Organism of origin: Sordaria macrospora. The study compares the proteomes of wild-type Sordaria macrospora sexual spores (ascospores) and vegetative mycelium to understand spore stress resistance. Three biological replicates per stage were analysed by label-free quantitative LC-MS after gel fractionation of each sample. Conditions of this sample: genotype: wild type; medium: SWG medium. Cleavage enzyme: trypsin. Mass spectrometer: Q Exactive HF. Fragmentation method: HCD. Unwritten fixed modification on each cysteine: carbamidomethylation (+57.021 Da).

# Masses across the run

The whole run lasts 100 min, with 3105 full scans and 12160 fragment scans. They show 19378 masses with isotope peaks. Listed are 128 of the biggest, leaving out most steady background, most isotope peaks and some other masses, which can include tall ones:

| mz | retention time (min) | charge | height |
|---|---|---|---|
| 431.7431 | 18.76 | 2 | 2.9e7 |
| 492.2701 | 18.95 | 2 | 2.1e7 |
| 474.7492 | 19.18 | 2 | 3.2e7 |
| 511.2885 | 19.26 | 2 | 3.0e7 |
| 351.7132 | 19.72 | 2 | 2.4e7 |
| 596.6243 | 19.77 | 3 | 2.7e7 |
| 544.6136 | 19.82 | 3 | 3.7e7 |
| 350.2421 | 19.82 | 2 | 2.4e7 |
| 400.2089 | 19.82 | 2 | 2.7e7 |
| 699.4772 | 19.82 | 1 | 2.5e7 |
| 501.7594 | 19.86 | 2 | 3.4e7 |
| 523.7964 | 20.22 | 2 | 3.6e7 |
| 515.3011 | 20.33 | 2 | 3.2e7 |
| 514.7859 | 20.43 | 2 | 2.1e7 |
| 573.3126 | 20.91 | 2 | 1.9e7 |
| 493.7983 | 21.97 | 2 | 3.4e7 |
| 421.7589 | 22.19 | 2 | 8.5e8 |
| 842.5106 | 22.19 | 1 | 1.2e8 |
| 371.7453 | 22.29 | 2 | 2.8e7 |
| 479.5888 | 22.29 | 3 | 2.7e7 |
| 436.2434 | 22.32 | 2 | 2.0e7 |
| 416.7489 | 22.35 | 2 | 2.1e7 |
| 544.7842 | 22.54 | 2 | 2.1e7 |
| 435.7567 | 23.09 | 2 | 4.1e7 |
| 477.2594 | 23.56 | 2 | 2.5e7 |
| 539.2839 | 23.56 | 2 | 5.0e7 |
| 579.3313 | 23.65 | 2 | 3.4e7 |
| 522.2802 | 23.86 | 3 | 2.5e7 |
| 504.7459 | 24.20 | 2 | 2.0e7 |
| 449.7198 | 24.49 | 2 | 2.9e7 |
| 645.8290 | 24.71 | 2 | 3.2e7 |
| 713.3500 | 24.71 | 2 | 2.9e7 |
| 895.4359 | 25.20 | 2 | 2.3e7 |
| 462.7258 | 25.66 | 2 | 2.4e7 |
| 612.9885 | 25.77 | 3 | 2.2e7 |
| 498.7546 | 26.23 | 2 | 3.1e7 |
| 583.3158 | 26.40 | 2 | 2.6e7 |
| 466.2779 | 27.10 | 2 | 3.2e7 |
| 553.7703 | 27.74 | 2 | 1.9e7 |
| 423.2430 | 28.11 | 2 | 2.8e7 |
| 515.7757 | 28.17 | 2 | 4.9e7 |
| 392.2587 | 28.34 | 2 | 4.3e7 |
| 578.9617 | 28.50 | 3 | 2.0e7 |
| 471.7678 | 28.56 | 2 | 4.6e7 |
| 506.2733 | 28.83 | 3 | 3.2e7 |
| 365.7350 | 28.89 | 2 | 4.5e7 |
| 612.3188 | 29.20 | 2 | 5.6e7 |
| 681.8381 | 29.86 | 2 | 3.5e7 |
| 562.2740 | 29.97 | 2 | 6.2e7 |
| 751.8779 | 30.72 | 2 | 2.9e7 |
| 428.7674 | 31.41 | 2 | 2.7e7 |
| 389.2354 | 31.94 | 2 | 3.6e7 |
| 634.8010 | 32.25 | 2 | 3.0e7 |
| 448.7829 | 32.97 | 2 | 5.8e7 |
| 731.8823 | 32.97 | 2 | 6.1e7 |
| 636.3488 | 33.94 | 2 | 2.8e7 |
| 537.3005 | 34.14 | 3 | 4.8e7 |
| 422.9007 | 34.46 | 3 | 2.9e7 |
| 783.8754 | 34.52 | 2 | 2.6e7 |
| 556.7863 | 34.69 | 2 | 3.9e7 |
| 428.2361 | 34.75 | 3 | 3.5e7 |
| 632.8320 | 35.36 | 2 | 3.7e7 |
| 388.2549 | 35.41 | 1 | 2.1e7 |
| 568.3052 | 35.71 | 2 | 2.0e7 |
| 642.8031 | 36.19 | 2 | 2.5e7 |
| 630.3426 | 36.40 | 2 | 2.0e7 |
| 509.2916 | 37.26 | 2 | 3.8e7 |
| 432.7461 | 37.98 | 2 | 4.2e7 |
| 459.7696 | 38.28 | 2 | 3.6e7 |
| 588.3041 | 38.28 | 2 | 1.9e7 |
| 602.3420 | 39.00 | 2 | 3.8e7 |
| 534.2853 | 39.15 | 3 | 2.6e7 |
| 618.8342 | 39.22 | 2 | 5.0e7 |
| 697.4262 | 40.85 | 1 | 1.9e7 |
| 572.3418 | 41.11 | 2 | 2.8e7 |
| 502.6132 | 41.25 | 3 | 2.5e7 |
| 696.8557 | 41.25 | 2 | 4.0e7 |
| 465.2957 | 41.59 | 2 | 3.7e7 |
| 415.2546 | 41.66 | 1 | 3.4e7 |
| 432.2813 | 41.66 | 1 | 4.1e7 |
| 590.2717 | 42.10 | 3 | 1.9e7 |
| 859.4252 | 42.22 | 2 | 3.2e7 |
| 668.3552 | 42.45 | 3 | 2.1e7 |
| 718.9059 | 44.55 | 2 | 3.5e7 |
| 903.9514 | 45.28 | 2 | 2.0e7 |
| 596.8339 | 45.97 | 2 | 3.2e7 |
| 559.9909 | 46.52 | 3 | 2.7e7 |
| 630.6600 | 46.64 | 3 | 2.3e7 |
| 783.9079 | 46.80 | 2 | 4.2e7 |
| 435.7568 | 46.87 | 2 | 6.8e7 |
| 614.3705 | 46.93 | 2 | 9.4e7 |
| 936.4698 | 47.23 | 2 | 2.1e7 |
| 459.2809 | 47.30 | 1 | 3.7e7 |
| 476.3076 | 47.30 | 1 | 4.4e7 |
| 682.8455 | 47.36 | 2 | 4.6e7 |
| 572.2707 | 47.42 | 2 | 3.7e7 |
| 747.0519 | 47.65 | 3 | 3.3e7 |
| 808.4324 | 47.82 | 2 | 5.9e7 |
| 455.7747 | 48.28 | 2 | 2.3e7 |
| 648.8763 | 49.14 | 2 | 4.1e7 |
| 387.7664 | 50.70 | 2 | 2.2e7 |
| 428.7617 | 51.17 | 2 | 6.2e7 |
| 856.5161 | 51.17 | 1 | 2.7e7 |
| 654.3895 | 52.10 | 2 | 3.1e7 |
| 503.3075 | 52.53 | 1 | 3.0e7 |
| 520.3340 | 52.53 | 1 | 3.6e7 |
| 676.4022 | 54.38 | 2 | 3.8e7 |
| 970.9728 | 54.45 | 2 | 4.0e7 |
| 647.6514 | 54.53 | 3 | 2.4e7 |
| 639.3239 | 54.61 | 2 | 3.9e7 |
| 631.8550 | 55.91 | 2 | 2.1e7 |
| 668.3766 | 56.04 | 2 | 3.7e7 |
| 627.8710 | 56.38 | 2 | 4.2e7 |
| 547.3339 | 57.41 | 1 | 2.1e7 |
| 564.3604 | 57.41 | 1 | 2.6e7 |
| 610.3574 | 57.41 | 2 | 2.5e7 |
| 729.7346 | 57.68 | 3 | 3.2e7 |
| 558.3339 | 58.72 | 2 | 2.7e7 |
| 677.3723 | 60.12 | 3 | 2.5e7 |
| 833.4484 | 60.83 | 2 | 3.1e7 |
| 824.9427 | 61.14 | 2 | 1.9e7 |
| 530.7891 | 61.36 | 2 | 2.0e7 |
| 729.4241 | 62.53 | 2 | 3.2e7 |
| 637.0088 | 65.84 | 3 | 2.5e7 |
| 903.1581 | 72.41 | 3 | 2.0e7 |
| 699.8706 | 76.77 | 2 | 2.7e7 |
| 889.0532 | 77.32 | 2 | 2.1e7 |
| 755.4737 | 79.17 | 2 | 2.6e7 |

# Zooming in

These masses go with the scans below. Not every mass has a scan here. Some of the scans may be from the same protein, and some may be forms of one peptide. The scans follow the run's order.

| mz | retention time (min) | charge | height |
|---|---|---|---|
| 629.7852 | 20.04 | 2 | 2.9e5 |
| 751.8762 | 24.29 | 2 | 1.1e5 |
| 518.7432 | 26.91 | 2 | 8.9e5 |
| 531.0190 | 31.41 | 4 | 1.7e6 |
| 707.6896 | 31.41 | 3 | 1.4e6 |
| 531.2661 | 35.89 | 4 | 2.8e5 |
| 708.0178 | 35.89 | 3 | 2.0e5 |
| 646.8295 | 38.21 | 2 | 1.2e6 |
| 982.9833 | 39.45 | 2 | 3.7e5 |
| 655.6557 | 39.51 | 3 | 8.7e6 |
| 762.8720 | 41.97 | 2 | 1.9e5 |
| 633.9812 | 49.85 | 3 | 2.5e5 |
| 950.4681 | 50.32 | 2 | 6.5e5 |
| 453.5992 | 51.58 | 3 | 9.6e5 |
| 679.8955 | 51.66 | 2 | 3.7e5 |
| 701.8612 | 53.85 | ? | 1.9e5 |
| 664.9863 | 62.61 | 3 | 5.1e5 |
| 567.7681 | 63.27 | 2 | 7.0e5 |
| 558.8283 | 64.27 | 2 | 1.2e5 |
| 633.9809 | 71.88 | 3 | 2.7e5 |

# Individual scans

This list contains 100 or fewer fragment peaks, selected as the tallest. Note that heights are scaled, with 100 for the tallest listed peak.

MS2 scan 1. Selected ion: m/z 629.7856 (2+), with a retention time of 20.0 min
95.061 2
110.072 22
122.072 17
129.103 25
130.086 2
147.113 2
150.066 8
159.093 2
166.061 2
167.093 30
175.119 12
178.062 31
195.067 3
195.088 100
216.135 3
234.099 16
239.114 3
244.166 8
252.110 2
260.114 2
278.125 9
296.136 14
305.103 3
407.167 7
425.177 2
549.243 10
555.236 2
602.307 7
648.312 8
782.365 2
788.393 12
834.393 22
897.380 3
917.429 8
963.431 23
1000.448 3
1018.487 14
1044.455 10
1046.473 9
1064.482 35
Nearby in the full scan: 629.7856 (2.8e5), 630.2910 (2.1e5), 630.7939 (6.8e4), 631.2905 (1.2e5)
Candidate peptides:
1. GHTEWVS(+27.99)CVR, probability 0.90
Protein: Guanine nucleotide-binding protein subunit beta-like protein (SMACR_07639, A0A8S9A073)
Peak labels: [(110.072, "imm. H"), (159.093, "imm. W"), (167.093, "a2+"), (175.119, "y1+"), (195.088, "b2+"), (239.114, "int(HT)"), (278.125, "b3-H2O+"), (296.136, "b3+"), (407.167, "b4-H2O+"), (425.177, "b4+"), (549.243, "y4+"), (648.312, "y5+"), (834.393, "y6+"), (963.431, "y7+"), (1046.473, "y8-H2O+"), (1064.482, "y8+")]

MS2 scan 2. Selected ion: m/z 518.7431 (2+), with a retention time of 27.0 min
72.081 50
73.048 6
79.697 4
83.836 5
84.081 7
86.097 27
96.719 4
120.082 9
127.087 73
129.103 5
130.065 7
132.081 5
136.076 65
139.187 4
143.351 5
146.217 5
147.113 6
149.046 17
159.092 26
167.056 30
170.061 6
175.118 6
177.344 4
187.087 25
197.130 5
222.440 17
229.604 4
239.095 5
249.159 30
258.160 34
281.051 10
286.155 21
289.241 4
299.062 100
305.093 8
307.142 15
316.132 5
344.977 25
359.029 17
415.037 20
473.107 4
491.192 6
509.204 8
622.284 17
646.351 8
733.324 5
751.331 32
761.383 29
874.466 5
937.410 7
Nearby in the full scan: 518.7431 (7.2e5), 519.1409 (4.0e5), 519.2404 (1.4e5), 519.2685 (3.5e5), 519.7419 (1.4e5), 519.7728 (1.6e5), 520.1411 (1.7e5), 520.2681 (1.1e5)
Candidate peptides:
1. VWELS(+27.99)SCK, probability 0.45
2. VWELSS(+27.99)CK, probability 0.45
These differ only in where the modification sits.
Protein: Guanine nucleotide-binding protein subunit beta-like protein (SMACR_07639, A0A8S9A073)
Peak labels, assuming the first: [(72.081, "imm. V"), (84.081, "imm. K-NH3"), (86.097, "imm. L/I"), (129.103, "y1-H2O+"), (147.113, "y1+"), (159.092, "imm. W"), (258.160, "a2+"), (286.155, "b2+"), (307.142, "y2+"), (491.192, "y4-H2O+"), (509.204, "y4+"), (622.284, "y5+"), (733.324, "y6-H2O+"), (751.331, "y6+"), (937.410, "y7+")]

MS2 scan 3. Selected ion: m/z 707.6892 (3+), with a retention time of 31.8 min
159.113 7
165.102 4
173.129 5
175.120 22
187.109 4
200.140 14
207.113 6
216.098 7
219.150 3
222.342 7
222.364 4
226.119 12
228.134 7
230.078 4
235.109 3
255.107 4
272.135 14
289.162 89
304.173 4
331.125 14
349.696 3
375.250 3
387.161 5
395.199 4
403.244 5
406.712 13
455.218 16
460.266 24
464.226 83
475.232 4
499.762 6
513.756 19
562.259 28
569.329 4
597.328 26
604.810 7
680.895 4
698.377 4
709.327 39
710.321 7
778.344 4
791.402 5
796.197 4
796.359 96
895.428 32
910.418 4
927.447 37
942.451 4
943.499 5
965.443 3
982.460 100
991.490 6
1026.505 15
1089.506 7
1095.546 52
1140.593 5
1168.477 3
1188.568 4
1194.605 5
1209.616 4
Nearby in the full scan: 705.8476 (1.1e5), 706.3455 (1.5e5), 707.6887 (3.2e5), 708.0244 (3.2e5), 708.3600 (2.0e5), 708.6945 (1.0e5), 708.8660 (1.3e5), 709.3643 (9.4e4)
Candidate peptides:
1. RFVGHTNDVLSVSFSADNR, probability 0.99
Protein: Guanine nucleotide-binding protein subunit beta-like protein (SMACR_07639, A0A8S9A073)
Peak labels: [(159.113, "int(SV-CO)"), (175.120, "y1+"), (187.109, "int(SV)"), (207.113, "int(SF-CO)"), (216.098, "int(TN)"), (230.078, "int(ND)"), (235.109, "int(SF)"), (272.135, "y2-NH3+"), (289.162, "y2+"), (304.173, "b2+"), (331.125, "int(TND)"), (349.696, "b6++"), (375.250, "a3+"), (387.161, "y3-NH3+"), (403.244, "b3+"), (406.712, "b7++"), (455.218, "b8-H2O++"), (460.266, "b4+"), (464.226, "b8++"), (475.232, "y4+"), (513.756, "b9++"), (562.259, "y5+"), (569.329, "a5+"), (597.328, "b5+"), (604.810, "b11-H2O++"), (698.377, "b6+"), (709.327, "y6+"), (778.344, "y7-H2O+"), (796.359, "y7+"), (895.428, "y8+"), (910.418, "b8-NH3+"), (927.447, "b8+"), (965.443, "y9-NH3+"), (982.460, "y9+"), (1026.505, "b9+"), (1095.546, "y10+"), (1194.605, "y11+"), (1209.616, "b11-NH3+")]

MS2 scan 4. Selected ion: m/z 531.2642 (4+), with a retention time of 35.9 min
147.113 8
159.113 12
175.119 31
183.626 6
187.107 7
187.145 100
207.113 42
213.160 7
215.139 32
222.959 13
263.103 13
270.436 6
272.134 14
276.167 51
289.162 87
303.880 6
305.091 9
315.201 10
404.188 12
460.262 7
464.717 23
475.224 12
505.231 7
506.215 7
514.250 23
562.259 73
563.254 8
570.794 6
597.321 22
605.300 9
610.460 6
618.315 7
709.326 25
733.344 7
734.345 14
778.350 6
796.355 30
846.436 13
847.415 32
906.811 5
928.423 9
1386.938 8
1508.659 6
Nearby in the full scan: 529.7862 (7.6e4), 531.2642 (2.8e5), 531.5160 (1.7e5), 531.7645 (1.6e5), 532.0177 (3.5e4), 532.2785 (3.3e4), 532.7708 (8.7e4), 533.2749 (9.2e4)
Compared with scan 3, the neutral mass is about 0.98 Da heavier. The peaks in common include that scan's b4+, b5+, y1+, y2+, y4+, y5+, y6+ and y7+. Shifted by that mass, divided by the ion's charge: scan 3's b8+ to 928.423, b8++ to 464.717, b9++ to 514.250.
Candidate peptides:
1. RFVGHTN(+0.98)DVLSVSFSADNR, probability 0.95
Protein: Guanine nucleotide-binding protein subunit beta-like protein (SMACR_07639, A0A8S9A073)
Peak labels: [(159.113, "int(SV-CO)"), (175.119, "y1+"), (187.107, "int(SV)"), (213.160, "int(VL)"), (272.134, "y2-NH3+"), (289.162, "y2+"), (404.188, "y3+"), (460.262, "b4+"), (464.717, "b8++"), (475.224, "y4+"), (514.250, "b9++"), (562.259, "y5+"), (570.794, "b10++"), (597.321, "b5+"), (605.300, "b11-H2O++"), (709.326, "y6+"), (778.350, "y7-H2O+"), (796.355, "y7+"), (928.423, "b8+")]

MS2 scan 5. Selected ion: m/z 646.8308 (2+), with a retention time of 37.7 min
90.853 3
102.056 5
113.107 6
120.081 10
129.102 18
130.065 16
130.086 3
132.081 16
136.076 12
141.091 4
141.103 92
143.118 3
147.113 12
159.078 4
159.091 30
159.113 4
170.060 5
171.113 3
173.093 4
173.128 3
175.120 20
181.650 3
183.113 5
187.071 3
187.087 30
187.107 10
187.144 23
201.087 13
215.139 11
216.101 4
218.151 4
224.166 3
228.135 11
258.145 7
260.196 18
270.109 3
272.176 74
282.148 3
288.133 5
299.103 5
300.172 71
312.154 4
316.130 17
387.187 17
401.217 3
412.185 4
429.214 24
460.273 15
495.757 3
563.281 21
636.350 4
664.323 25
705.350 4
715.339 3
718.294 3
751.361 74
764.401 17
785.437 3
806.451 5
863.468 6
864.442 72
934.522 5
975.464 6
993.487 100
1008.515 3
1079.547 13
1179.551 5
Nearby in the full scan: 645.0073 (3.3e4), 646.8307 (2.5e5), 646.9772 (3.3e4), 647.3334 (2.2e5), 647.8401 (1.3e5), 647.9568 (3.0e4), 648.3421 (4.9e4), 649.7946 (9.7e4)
Candidate peptides:
1. LWELSTGTT(+27.99)TR, probability 0.30
2. LWELSTGTTT(+27.99)R, probability 0.30
3. LWELSTGT(+27.99)TTR, probability 0.30
These differ only in where the modification sits.
Protein: Guanine nucleotide-binding protein subunit beta-like protein (SMACR_07639, A0A8S9A073)
Peak labels, assuming the first: [(102.056, "imm. E"), (159.078, "int(TG)"), (159.091, "imm. W"), (175.120, "y1+"), (272.176, "a2+"), (282.148, "y5++"), (288.133, "int(WE-CO)"), (300.172, "b2+"), (316.130, "int(WE)"), (401.217, "a3+"), (429.214, "b3+"), (563.281, "y5+"), (664.323, "y6+"), (751.361, "y7+"), (864.442, "y8+"), (975.464, "y9-H2O+"), (993.487, "y9+"), (1179.551, "y10+")]

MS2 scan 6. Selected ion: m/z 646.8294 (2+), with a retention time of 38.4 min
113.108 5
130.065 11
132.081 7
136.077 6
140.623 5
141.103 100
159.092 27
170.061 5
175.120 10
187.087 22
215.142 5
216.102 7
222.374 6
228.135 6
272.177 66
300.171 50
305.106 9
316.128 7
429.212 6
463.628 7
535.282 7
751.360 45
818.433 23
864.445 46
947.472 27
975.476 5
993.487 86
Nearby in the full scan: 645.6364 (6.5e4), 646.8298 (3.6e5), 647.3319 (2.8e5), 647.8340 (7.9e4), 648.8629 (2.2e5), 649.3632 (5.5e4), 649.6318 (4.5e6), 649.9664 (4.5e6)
Candidate peptides:
1. LWELS(+27.99)TGTTTR, probability 0.65
2. LWELST(+27.99)GTTTR, probability 0.20
These differ only in where the modification sits.
Protein: Guanine nucleotide-binding protein subunit beta-like protein (SMACR_07639, A0A8S9A073)
Peak labels, assuming the first: [(159.092, "imm. W"), (175.120, "y1+"), (272.177, "a2+"), (300.171, "b2+"), (316.128, "int(WE)"), (429.212, "b3+"), (535.282, "y5+"), (751.360, "y7+"), (864.445, "y8+"), (975.476, "y9-H2O+"), (993.487, "y9+")]

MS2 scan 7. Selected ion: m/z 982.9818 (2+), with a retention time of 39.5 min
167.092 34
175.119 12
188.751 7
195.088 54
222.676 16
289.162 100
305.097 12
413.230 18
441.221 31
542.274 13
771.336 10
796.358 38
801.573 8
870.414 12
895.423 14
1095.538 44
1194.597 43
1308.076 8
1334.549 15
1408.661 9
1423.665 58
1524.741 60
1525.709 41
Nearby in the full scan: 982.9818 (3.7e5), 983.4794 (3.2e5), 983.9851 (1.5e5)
Compared with scan 3, this peptide measures about 156.10 Da lighter. The peaks in common include that scan's y1+, y2+, y7+, y8+, y10+ and y11+. Shifted by that mass: scan 3's b5+ to 441.221 (b4+ here), b6+ to 542.274 (b5+ here), b8+ to 771.336 (b7+ here), b9+ to 870.414 (b8+ here).
Candidate peptides:
1. FVGHTNDVLSVSFSADNR, probability 0.90
Protein: Guanine nucleotide-binding protein subunit beta-like protein (SMACR_07639, A0A8S9A073)
Peak labels: [(167.092, "int(GH-CO)"), (175.119, "y1+"), (195.088, "int(GH)"), (289.162, "y2+"), (413.230, "a4+"), (441.221, "b4+"), (542.274, "b5+"), (771.336, "b7+"), (796.358, "y7+"), (870.414, "b8+"), (895.423, "y8+"), (1095.538, "y10+"), (1194.597, "y11+"), (1423.665, "y13+"), (1524.741, "y14+")]

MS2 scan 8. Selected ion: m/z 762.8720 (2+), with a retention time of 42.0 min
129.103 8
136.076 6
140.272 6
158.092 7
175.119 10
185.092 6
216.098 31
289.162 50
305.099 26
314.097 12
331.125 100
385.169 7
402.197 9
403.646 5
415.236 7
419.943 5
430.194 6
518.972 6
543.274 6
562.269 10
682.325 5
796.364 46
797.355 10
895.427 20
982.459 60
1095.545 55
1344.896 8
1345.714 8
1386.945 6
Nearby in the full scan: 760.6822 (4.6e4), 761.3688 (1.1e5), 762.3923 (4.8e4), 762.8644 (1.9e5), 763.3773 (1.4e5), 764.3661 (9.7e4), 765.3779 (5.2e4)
Relative to scan 7, this peptide measures about 440.22 Da lighter. Shared peaks include that scan's y1+, y2+, y7+, y8+ and y10+. Moved by the same mass: that scan's b7+ to 331.125 (b3+ here), b8+ to 430.194 (b4+ here).
Candidate peptides:
1. TNDVLSVSFSADNR, probability 0.99
Protein: Guanine nucleotide-binding protein subunit beta-like protein (SMACR_07639, A0A8S9A073)
Peak labels: [(158.092, "y1-NH3+"), (175.119, "y1+"), (216.098, "b2+"), (289.162, "y2+"), (314.097, "b3-NH3+"), (331.125, "b3+"), (402.197, "a4+"), (430.194, "b4+"), (543.274, "b5+"), (796.364, "y7+"), (895.427, "y8+"), (982.459, "y9+"), (1095.545, "y10+")]

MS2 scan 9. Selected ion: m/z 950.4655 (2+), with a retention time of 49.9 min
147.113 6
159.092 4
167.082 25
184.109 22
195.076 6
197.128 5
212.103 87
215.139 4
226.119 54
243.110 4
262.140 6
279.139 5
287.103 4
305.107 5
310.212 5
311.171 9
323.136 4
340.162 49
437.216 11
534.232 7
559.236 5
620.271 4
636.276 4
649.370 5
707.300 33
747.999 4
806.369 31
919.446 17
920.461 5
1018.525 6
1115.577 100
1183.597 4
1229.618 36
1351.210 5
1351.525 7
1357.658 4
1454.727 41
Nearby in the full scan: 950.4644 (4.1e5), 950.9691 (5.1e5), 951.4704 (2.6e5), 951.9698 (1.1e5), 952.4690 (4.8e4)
Candidate peptides:
1. FSPNPQNPVIVSS(+27.99)GWDK, probability 0.80
Protein: Guanine nucleotide-binding protein subunit beta-like protein (SMACR_07639, A0A8S9A073), if the peptide is right
Peak labels: [(147.113, "y1+"), (159.092, "imm. W"), (184.109, "int(PN-CO)"), (197.128, "int(PV)"), (212.103, "int(PN)"), (226.119, "int(PQ)"), (243.110, "int(QN)"), (262.140, "y2+"), (310.212, "int(PVI)"), (311.171, "int(NPV)"), (340.162, "int(NPQ)"), (437.216, "int(PNPQ)"), (620.271, "y5+"), (649.370, "int(PQNPVI)"), (707.300, "y6+"), (806.369, "y7+"), (919.446, "y8+"), (1018.525, "y9+"), (1115.577, "y10+"), (1229.618, "y11+"), (1454.727, "y13+")]

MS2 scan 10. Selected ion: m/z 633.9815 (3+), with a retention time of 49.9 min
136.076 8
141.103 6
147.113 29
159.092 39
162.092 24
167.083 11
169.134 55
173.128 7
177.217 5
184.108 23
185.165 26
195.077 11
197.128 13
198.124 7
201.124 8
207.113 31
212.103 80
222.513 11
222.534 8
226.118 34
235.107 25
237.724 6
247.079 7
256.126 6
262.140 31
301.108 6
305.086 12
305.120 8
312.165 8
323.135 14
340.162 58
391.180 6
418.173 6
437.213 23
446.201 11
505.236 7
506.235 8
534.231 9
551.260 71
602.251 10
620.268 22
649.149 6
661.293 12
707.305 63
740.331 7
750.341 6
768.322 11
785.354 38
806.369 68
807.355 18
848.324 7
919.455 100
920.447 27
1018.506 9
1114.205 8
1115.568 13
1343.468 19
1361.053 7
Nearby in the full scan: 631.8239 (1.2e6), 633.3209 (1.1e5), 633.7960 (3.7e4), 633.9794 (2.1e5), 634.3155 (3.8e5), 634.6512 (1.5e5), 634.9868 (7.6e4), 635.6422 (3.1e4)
Candidate peptides:
1. FSPNPQNPVIVSS(+27.99)GWDK, probability 0.90
Protein: Guanine nucleotide-binding protein subunit beta-like protein (SMACR_07639, A0A8S9A073)
Peak labels: [(147.113, "y1+"), (159.092, "imm. W"), (169.134, "int(PV-CO)"), (184.108, "int(PN-CO)"), (197.128, "int(PV)"), (198.124, "int(PQ-CO)"), (207.113, "a2+"), (212.103, "int(PN)"), (226.118, "int(PQ)"), (235.107, "b2+"), (262.140, "y2+"), (340.162, "int(NPQ)"), (437.213, "int(PNPQ)"), (446.201, "b4+"), (505.236, "y4+"), (551.260, "int(PNPQN)"), (602.251, "y5-H2O+"), (620.268, "y5+"), (707.305, "y6+"), (768.322, "b7-NH3+"), (785.354, "b7+"), (806.369, "y7+"), (919.455, "y8+"), (1018.506, "y9+"), (1115.568, "y10+")]

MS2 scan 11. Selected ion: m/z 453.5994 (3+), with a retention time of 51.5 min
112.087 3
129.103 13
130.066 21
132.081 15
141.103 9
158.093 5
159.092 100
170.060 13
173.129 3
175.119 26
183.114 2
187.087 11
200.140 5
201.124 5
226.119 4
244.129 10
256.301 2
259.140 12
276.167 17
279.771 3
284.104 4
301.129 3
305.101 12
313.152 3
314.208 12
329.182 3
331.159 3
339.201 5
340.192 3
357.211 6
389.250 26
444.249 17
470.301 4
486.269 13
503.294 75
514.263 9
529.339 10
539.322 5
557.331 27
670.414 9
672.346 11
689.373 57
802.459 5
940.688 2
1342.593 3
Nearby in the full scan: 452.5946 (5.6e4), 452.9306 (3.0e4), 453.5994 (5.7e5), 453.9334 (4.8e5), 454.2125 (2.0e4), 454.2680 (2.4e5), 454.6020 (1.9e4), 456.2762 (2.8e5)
Candidate peptides:
1. DKSLIIWNLTR, probability 0.99
Protein: Guanine nucleotide-binding protein subunit beta-like protein (SMACR_07639, A0A8S9A073)
Peak labels: [(112.087, "imm. R-NH3"), (158.093, "y1-NH3+"), (159.092, "imm. W"), (173.129, "int(SL-CO)"), (175.119, "y1+"), (183.114, "int(SL-H2O)"), (201.124, "int(SL)"), (226.119, "b2-H2O+"), (244.129, "b2+"), (259.140, "y2-NH3+"), (276.167, "y2+"), (301.129, "int(WN)"), (313.152, "b3-H2O+"), (314.208, "int(SLI)"), (329.182, "int(NLT)"), (331.159, "b3+"), (389.250, "y3+"), (444.249, "b4+"), (486.269, "y4-NH3+"), (503.294, "y4+"), (529.339, "a5+"), (539.322, "b5-H2O+"), (557.331, "b5+"), (670.414, "b6+"), (672.346, "y5-NH3+"), (689.373, "y5+"), (802.459, "y6+")]

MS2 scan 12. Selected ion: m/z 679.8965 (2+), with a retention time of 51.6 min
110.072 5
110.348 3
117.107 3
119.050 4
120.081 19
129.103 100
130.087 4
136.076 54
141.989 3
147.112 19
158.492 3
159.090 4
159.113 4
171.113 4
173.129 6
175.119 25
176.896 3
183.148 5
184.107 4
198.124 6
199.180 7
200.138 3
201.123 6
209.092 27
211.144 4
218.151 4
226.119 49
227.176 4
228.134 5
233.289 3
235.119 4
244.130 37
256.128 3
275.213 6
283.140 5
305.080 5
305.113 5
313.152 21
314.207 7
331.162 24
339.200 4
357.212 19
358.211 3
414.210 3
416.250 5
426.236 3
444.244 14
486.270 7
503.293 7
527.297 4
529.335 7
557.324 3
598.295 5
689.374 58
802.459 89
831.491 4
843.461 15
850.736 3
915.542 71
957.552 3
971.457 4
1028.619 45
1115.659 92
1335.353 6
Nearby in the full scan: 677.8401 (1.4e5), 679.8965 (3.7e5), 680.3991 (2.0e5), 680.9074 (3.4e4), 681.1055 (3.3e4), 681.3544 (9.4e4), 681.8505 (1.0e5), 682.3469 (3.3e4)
The same neutral mass as scan 11, at another charge and at about the same time. Recurring here: that scan's b2+, b3+, b4+, y1+, y4+, y5+ and y6+.
Candidate peptides:
1. DKSLIIWNLTR, probability 0.99
Protein: Guanine nucleotide-binding protein subunit beta-like protein (SMACR_07639, A0A8S9A073)
Peak labels: [(159.090, "imm. W"), (173.129, "int(SL-CO)"), (175.119, "y1+"), (199.180, "int(LI-CO)"), (200.138, "int(NL-CO)"), (201.123, "int(SL)"), (226.119, "b2-H2O+"), (227.176, "int(LI)"), (228.134, "int(NL)"), (244.130, "b2+"), (313.152, "b3-H2O+"), (314.207, "int(SLI)"), (331.162, "b3+"), (416.250, "a4+"), (426.236, "b4-H2O+"), (444.244, "b4+"), (486.270, "y4-NH3+"), (503.293, "y4+"), (527.297, "int(IIWN)"), (689.374, "y5+"), (802.459, "y6+"), (915.542, "y7+"), (1028.619, "y8+"), (1115.659, "y9+")]

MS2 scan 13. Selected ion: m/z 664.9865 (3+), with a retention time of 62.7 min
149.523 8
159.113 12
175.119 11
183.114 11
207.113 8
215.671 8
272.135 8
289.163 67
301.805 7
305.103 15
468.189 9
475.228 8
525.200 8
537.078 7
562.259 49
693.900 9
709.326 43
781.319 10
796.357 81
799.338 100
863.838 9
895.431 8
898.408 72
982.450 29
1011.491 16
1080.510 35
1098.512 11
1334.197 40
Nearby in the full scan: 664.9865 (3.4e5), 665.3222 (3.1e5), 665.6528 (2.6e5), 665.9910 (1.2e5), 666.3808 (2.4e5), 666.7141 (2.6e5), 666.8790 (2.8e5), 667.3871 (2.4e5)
Relative to scan 7, this peptide measures about 27.99 Da heavier. Recurring here: scan 7's y1+, y2+, y7+ and y8+. Shifted by that mass: that scan's b7+ to 799.338, b8+ to 898.408.
Candidate peptides:
1. (+27.99)-FVGHTNDVLSVSFSADNR, probability 0.75
Protein: Guanine nucleotide-binding protein subunit beta-like protein (SMACR_07639, A0A8S9A073), if the peptide is right
Peak labels: [(175.119, "y1+"), (272.135, "y2-NH3+"), (289.163, "y2+"), (475.228, "y4+"), (562.259, "y5+"), (709.326, "y6+"), (781.319, "b7-H2O+"), (796.357, "y7+"), (799.338, "b7+"), (895.431, "y8+"), (898.408, "b8+"), (982.450, "y9+"), (1011.491, "b9+"), (1080.510, "b10-H2O+"), (1098.512, "b10+")]

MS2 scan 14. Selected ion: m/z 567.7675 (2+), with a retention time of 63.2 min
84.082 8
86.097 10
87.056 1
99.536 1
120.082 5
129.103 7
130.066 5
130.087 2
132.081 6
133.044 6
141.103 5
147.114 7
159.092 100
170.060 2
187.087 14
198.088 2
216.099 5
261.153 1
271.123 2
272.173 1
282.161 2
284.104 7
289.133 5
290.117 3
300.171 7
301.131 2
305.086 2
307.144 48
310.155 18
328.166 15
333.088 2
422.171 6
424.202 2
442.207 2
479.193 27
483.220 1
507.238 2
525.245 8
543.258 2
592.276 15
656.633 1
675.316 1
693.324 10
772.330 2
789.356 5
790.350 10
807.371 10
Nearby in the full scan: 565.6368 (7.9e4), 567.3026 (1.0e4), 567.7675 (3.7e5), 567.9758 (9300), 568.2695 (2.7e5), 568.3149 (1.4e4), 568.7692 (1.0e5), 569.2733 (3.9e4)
Candidate peptides:
1. (+27.99)-LWNTLGDCK, probability 0.85
Protein: Guanine nucleotide-binding protein subunit beta-like protein (SMACR_07639, A0A8S9A073)
Peak labels: [(84.082, "imm. K-NH3"), (86.097, "imm. L/I"), (87.056, "imm. N"), (129.103, "y1-H2O+"), (130.087, "y1-NH3+"), (133.044, "imm. C(cam)"), (147.114, "y1+"), (159.092, "imm. W"), (198.088, "int(NT-H2O)"), (216.099, "int(NT)"), (289.133, "y2-H2O+"), (290.117, "y2-NH3+"), (300.171, "a2+"), (301.131, "int(WN)"), (307.144, "y2+"), (310.155, "b2-H2O+"), (328.166, "b2+"), (333.088, "int(GDC)"), (422.171, "y3+"), (424.202, "b3-H2O+"), (442.207, "b3+"), (479.193, "y4+"), (525.245, "b4-H2O+"), (543.258, "b4+"), (592.276, "y5+"), (675.316, "y6-H2O+"), (693.324, "y6+"), (789.356, "y7-H2O+"), (807.371, "y7+")]

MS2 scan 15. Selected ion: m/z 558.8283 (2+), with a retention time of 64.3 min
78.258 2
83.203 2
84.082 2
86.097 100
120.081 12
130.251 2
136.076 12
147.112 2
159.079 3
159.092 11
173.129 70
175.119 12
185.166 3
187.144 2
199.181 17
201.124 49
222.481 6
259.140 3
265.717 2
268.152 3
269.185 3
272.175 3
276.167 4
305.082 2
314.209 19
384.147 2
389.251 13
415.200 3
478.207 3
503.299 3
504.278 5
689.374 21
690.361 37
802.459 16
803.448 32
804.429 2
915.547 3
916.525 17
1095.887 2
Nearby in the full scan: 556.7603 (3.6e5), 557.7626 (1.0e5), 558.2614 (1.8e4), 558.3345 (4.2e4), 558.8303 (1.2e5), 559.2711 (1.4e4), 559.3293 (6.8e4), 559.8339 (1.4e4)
Relative to scan 11, this peptide measures about 242.13 Da lighter. The peaks in common include that scan's y1+, y2+ and y3+.
Candidate peptides:
1. SLIIWN(+0.98)LTR, probability 0.99
Protein: Guanine nucleotide-binding protein subunit beta-like protein (SMACR_07639, A0A8S9A073)
Peak labels: [(86.097, "imm. L/I"), (159.092, "imm. W"), (173.129, "a2+"), (175.119, "y1+"), (201.124, "b2+"), (259.140, "y2-NH3+"), (276.167, "y2+"), (314.209, "b3+"), (389.251, "y3+"), (415.200, "int(IWN(+0.98))"), (504.278, "y4+"), (690.361, "y5+"), (803.448, "y6+"), (916.525, "y7+")]

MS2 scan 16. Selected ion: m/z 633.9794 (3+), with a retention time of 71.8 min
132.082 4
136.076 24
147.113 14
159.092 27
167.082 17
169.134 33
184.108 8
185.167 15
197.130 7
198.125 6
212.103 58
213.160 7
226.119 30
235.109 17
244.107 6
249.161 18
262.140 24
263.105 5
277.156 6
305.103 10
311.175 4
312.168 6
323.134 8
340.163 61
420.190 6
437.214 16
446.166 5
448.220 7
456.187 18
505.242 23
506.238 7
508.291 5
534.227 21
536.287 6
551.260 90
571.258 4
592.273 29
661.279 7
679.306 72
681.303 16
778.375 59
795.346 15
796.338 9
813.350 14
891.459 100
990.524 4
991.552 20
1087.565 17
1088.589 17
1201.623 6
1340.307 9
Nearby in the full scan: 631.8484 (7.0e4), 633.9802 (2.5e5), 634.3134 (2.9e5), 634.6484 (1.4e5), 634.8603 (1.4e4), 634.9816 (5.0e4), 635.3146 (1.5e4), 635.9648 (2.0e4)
Candidate peptides:
1. (+27.99)-FSPNPQNPVIVSSGWDK, probability 0.45
2. FS(+27.99)PNPQNPVIVSSGWDK, probability 0.25
These differ only in where the modification sits.
Protein: Guanine nucleotide-binding protein subunit beta-like protein (SMACR_07639, A0A8S9A073), if the peptide is right
Peak labels, assuming the first: [(147.113, "y1+"), (159.092, "imm. W"), (169.134, "int(PV-CO)"), (184.108, "int(PN-CO)"), (185.167, "int(VI-CO)"), (197.130, "int(PV)"), (198.125, "int(PQ-CO)"), (212.103, "int(PN)"), (213.160, "int(VI)"), (226.119, "int(PQ)"), (235.109, "a2+"), (244.107, "int(GW)"), (262.140, "y2+"), (263.105, "b2+"), (311.175, "int(NPV)"), (340.163, "int(NPQ)"), (437.214, "int(PNPQ)"), (446.166, "int(SGWD)"), (448.220, "y3+"), (456.187, "b4-H2O+"), (505.242, "y4+"), (536.287, "int(PQNPV)"), (551.260, "int(PNPQN)"), (571.258, "b5+"), (592.273, "y5+"), (679.306, "y6+"), (681.303, "b6-H2O+"), (778.375, "y7+"), (795.346, "b7-H2O+"), (813.350, "b7+"), (891.459, "y8+"), (990.524, "y9+"), (1201.623, "y11+")]

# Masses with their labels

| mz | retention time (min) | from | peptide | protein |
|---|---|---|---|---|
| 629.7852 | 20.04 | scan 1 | GHTEWVS(+27.99)CVR | Guanine nucleotide-binding protein subunit beta-like protein (A0A8S9A073) |
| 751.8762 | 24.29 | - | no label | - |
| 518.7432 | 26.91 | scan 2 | VWELS(+27.99)SCK (site uncertain) | Guanine nucleotide-binding protein subunit beta-like protein (A0A8S9A073) |
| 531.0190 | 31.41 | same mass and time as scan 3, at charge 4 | RFVGHTNDVLSVSFSADNR | Guanine nucleotide-binding protein subunit beta-like protein (A0A8S9A073) |
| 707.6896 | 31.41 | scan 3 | RFVGHTNDVLSVSFSADNR | Guanine nucleotide-binding protein subunit beta-like protein (A0A8S9A073) |
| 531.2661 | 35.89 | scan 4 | RFVGHTN(+0.98)DVLSVSFSADNR | Guanine nucleotide-binding protein subunit beta-like protein (A0A8S9A073) |
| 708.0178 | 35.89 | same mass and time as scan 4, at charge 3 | RFVGHTN(+0.98)DVLSVSFSADNR | Guanine nucleotide-binding protein subunit beta-like protein (A0A8S9A073) |
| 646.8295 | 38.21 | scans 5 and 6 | LWELS(+27.99)TGTTTR (site uncertain) | Guanine nucleotide-binding protein subunit beta-like protein (A0A8S9A073) |
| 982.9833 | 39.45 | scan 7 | FVGHTNDVLSVSFSADNR | Guanine nucleotide-binding protein subunit beta-like protein (A0A8S9A073) |
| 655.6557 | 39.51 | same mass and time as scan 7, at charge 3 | FVGHTNDVLSVSFSADNR | Guanine nucleotide-binding protein subunit beta-like protein (A0A8S9A073) |
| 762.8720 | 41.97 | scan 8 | TNDVLSVSFSADNR | Guanine nucleotide-binding protein subunit beta-like protein (A0A8S9A073) |
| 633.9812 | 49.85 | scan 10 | FSPNPQNPVIVSS(+27.99)GWDK | Guanine nucleotide-binding protein subunit beta-like protein (A0A8S9A073) |
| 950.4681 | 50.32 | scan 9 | FSPNPQNPVIVSS(+27.99)GWDK (uncertain) | Guanine nucleotide-binding protein subunit beta-like protein (A0A8S9A073), if the peptide is right |
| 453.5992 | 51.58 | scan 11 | DKSLIIWNLTR | Guanine nucleotide-binding protein subunit beta-like protein (A0A8S9A073) |
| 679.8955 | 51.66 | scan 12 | DKSLIIWNLTR | Guanine nucleotide-binding protein subunit beta-like protein (A0A8S9A073) |
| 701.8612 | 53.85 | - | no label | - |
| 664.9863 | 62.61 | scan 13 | (+27.99)-FVGHTNDVLSVSFSADNR (uncertain) | Guanine nucleotide-binding protein subunit beta-like protein (A0A8S9A073), if the peptide is right |
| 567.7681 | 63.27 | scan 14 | (+27.99)-LWNTLGDCK | Guanine nucleotide-binding protein subunit beta-like protein (A0A8S9A073) |
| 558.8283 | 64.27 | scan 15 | SLIIWN(+0.98)LTR | Guanine nucleotide-binding protein subunit beta-like protein (A0A8S9A073) |
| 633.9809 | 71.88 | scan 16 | (+27.99)-FSPNPQNPVIVSSGWDK (only a guess) | Guanine nucleotide-binding protein subunit beta-like protein (A0A8S9A073), if the peptide is right |

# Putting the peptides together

- Scans 1, 2, 3, 4, 5, 6, 7, 8, 10, 11, 12, 14 and 15: 10 peptides of Guanine nucleotide-binding protein subunit beta-like protein (SMACR_07639, A0A8S9A073). These scans cover residues 37-47, 89-118, 131-139, 146-172 and 176-183 of its 316 residues. Scans 9, 13 and 16 may belong here too.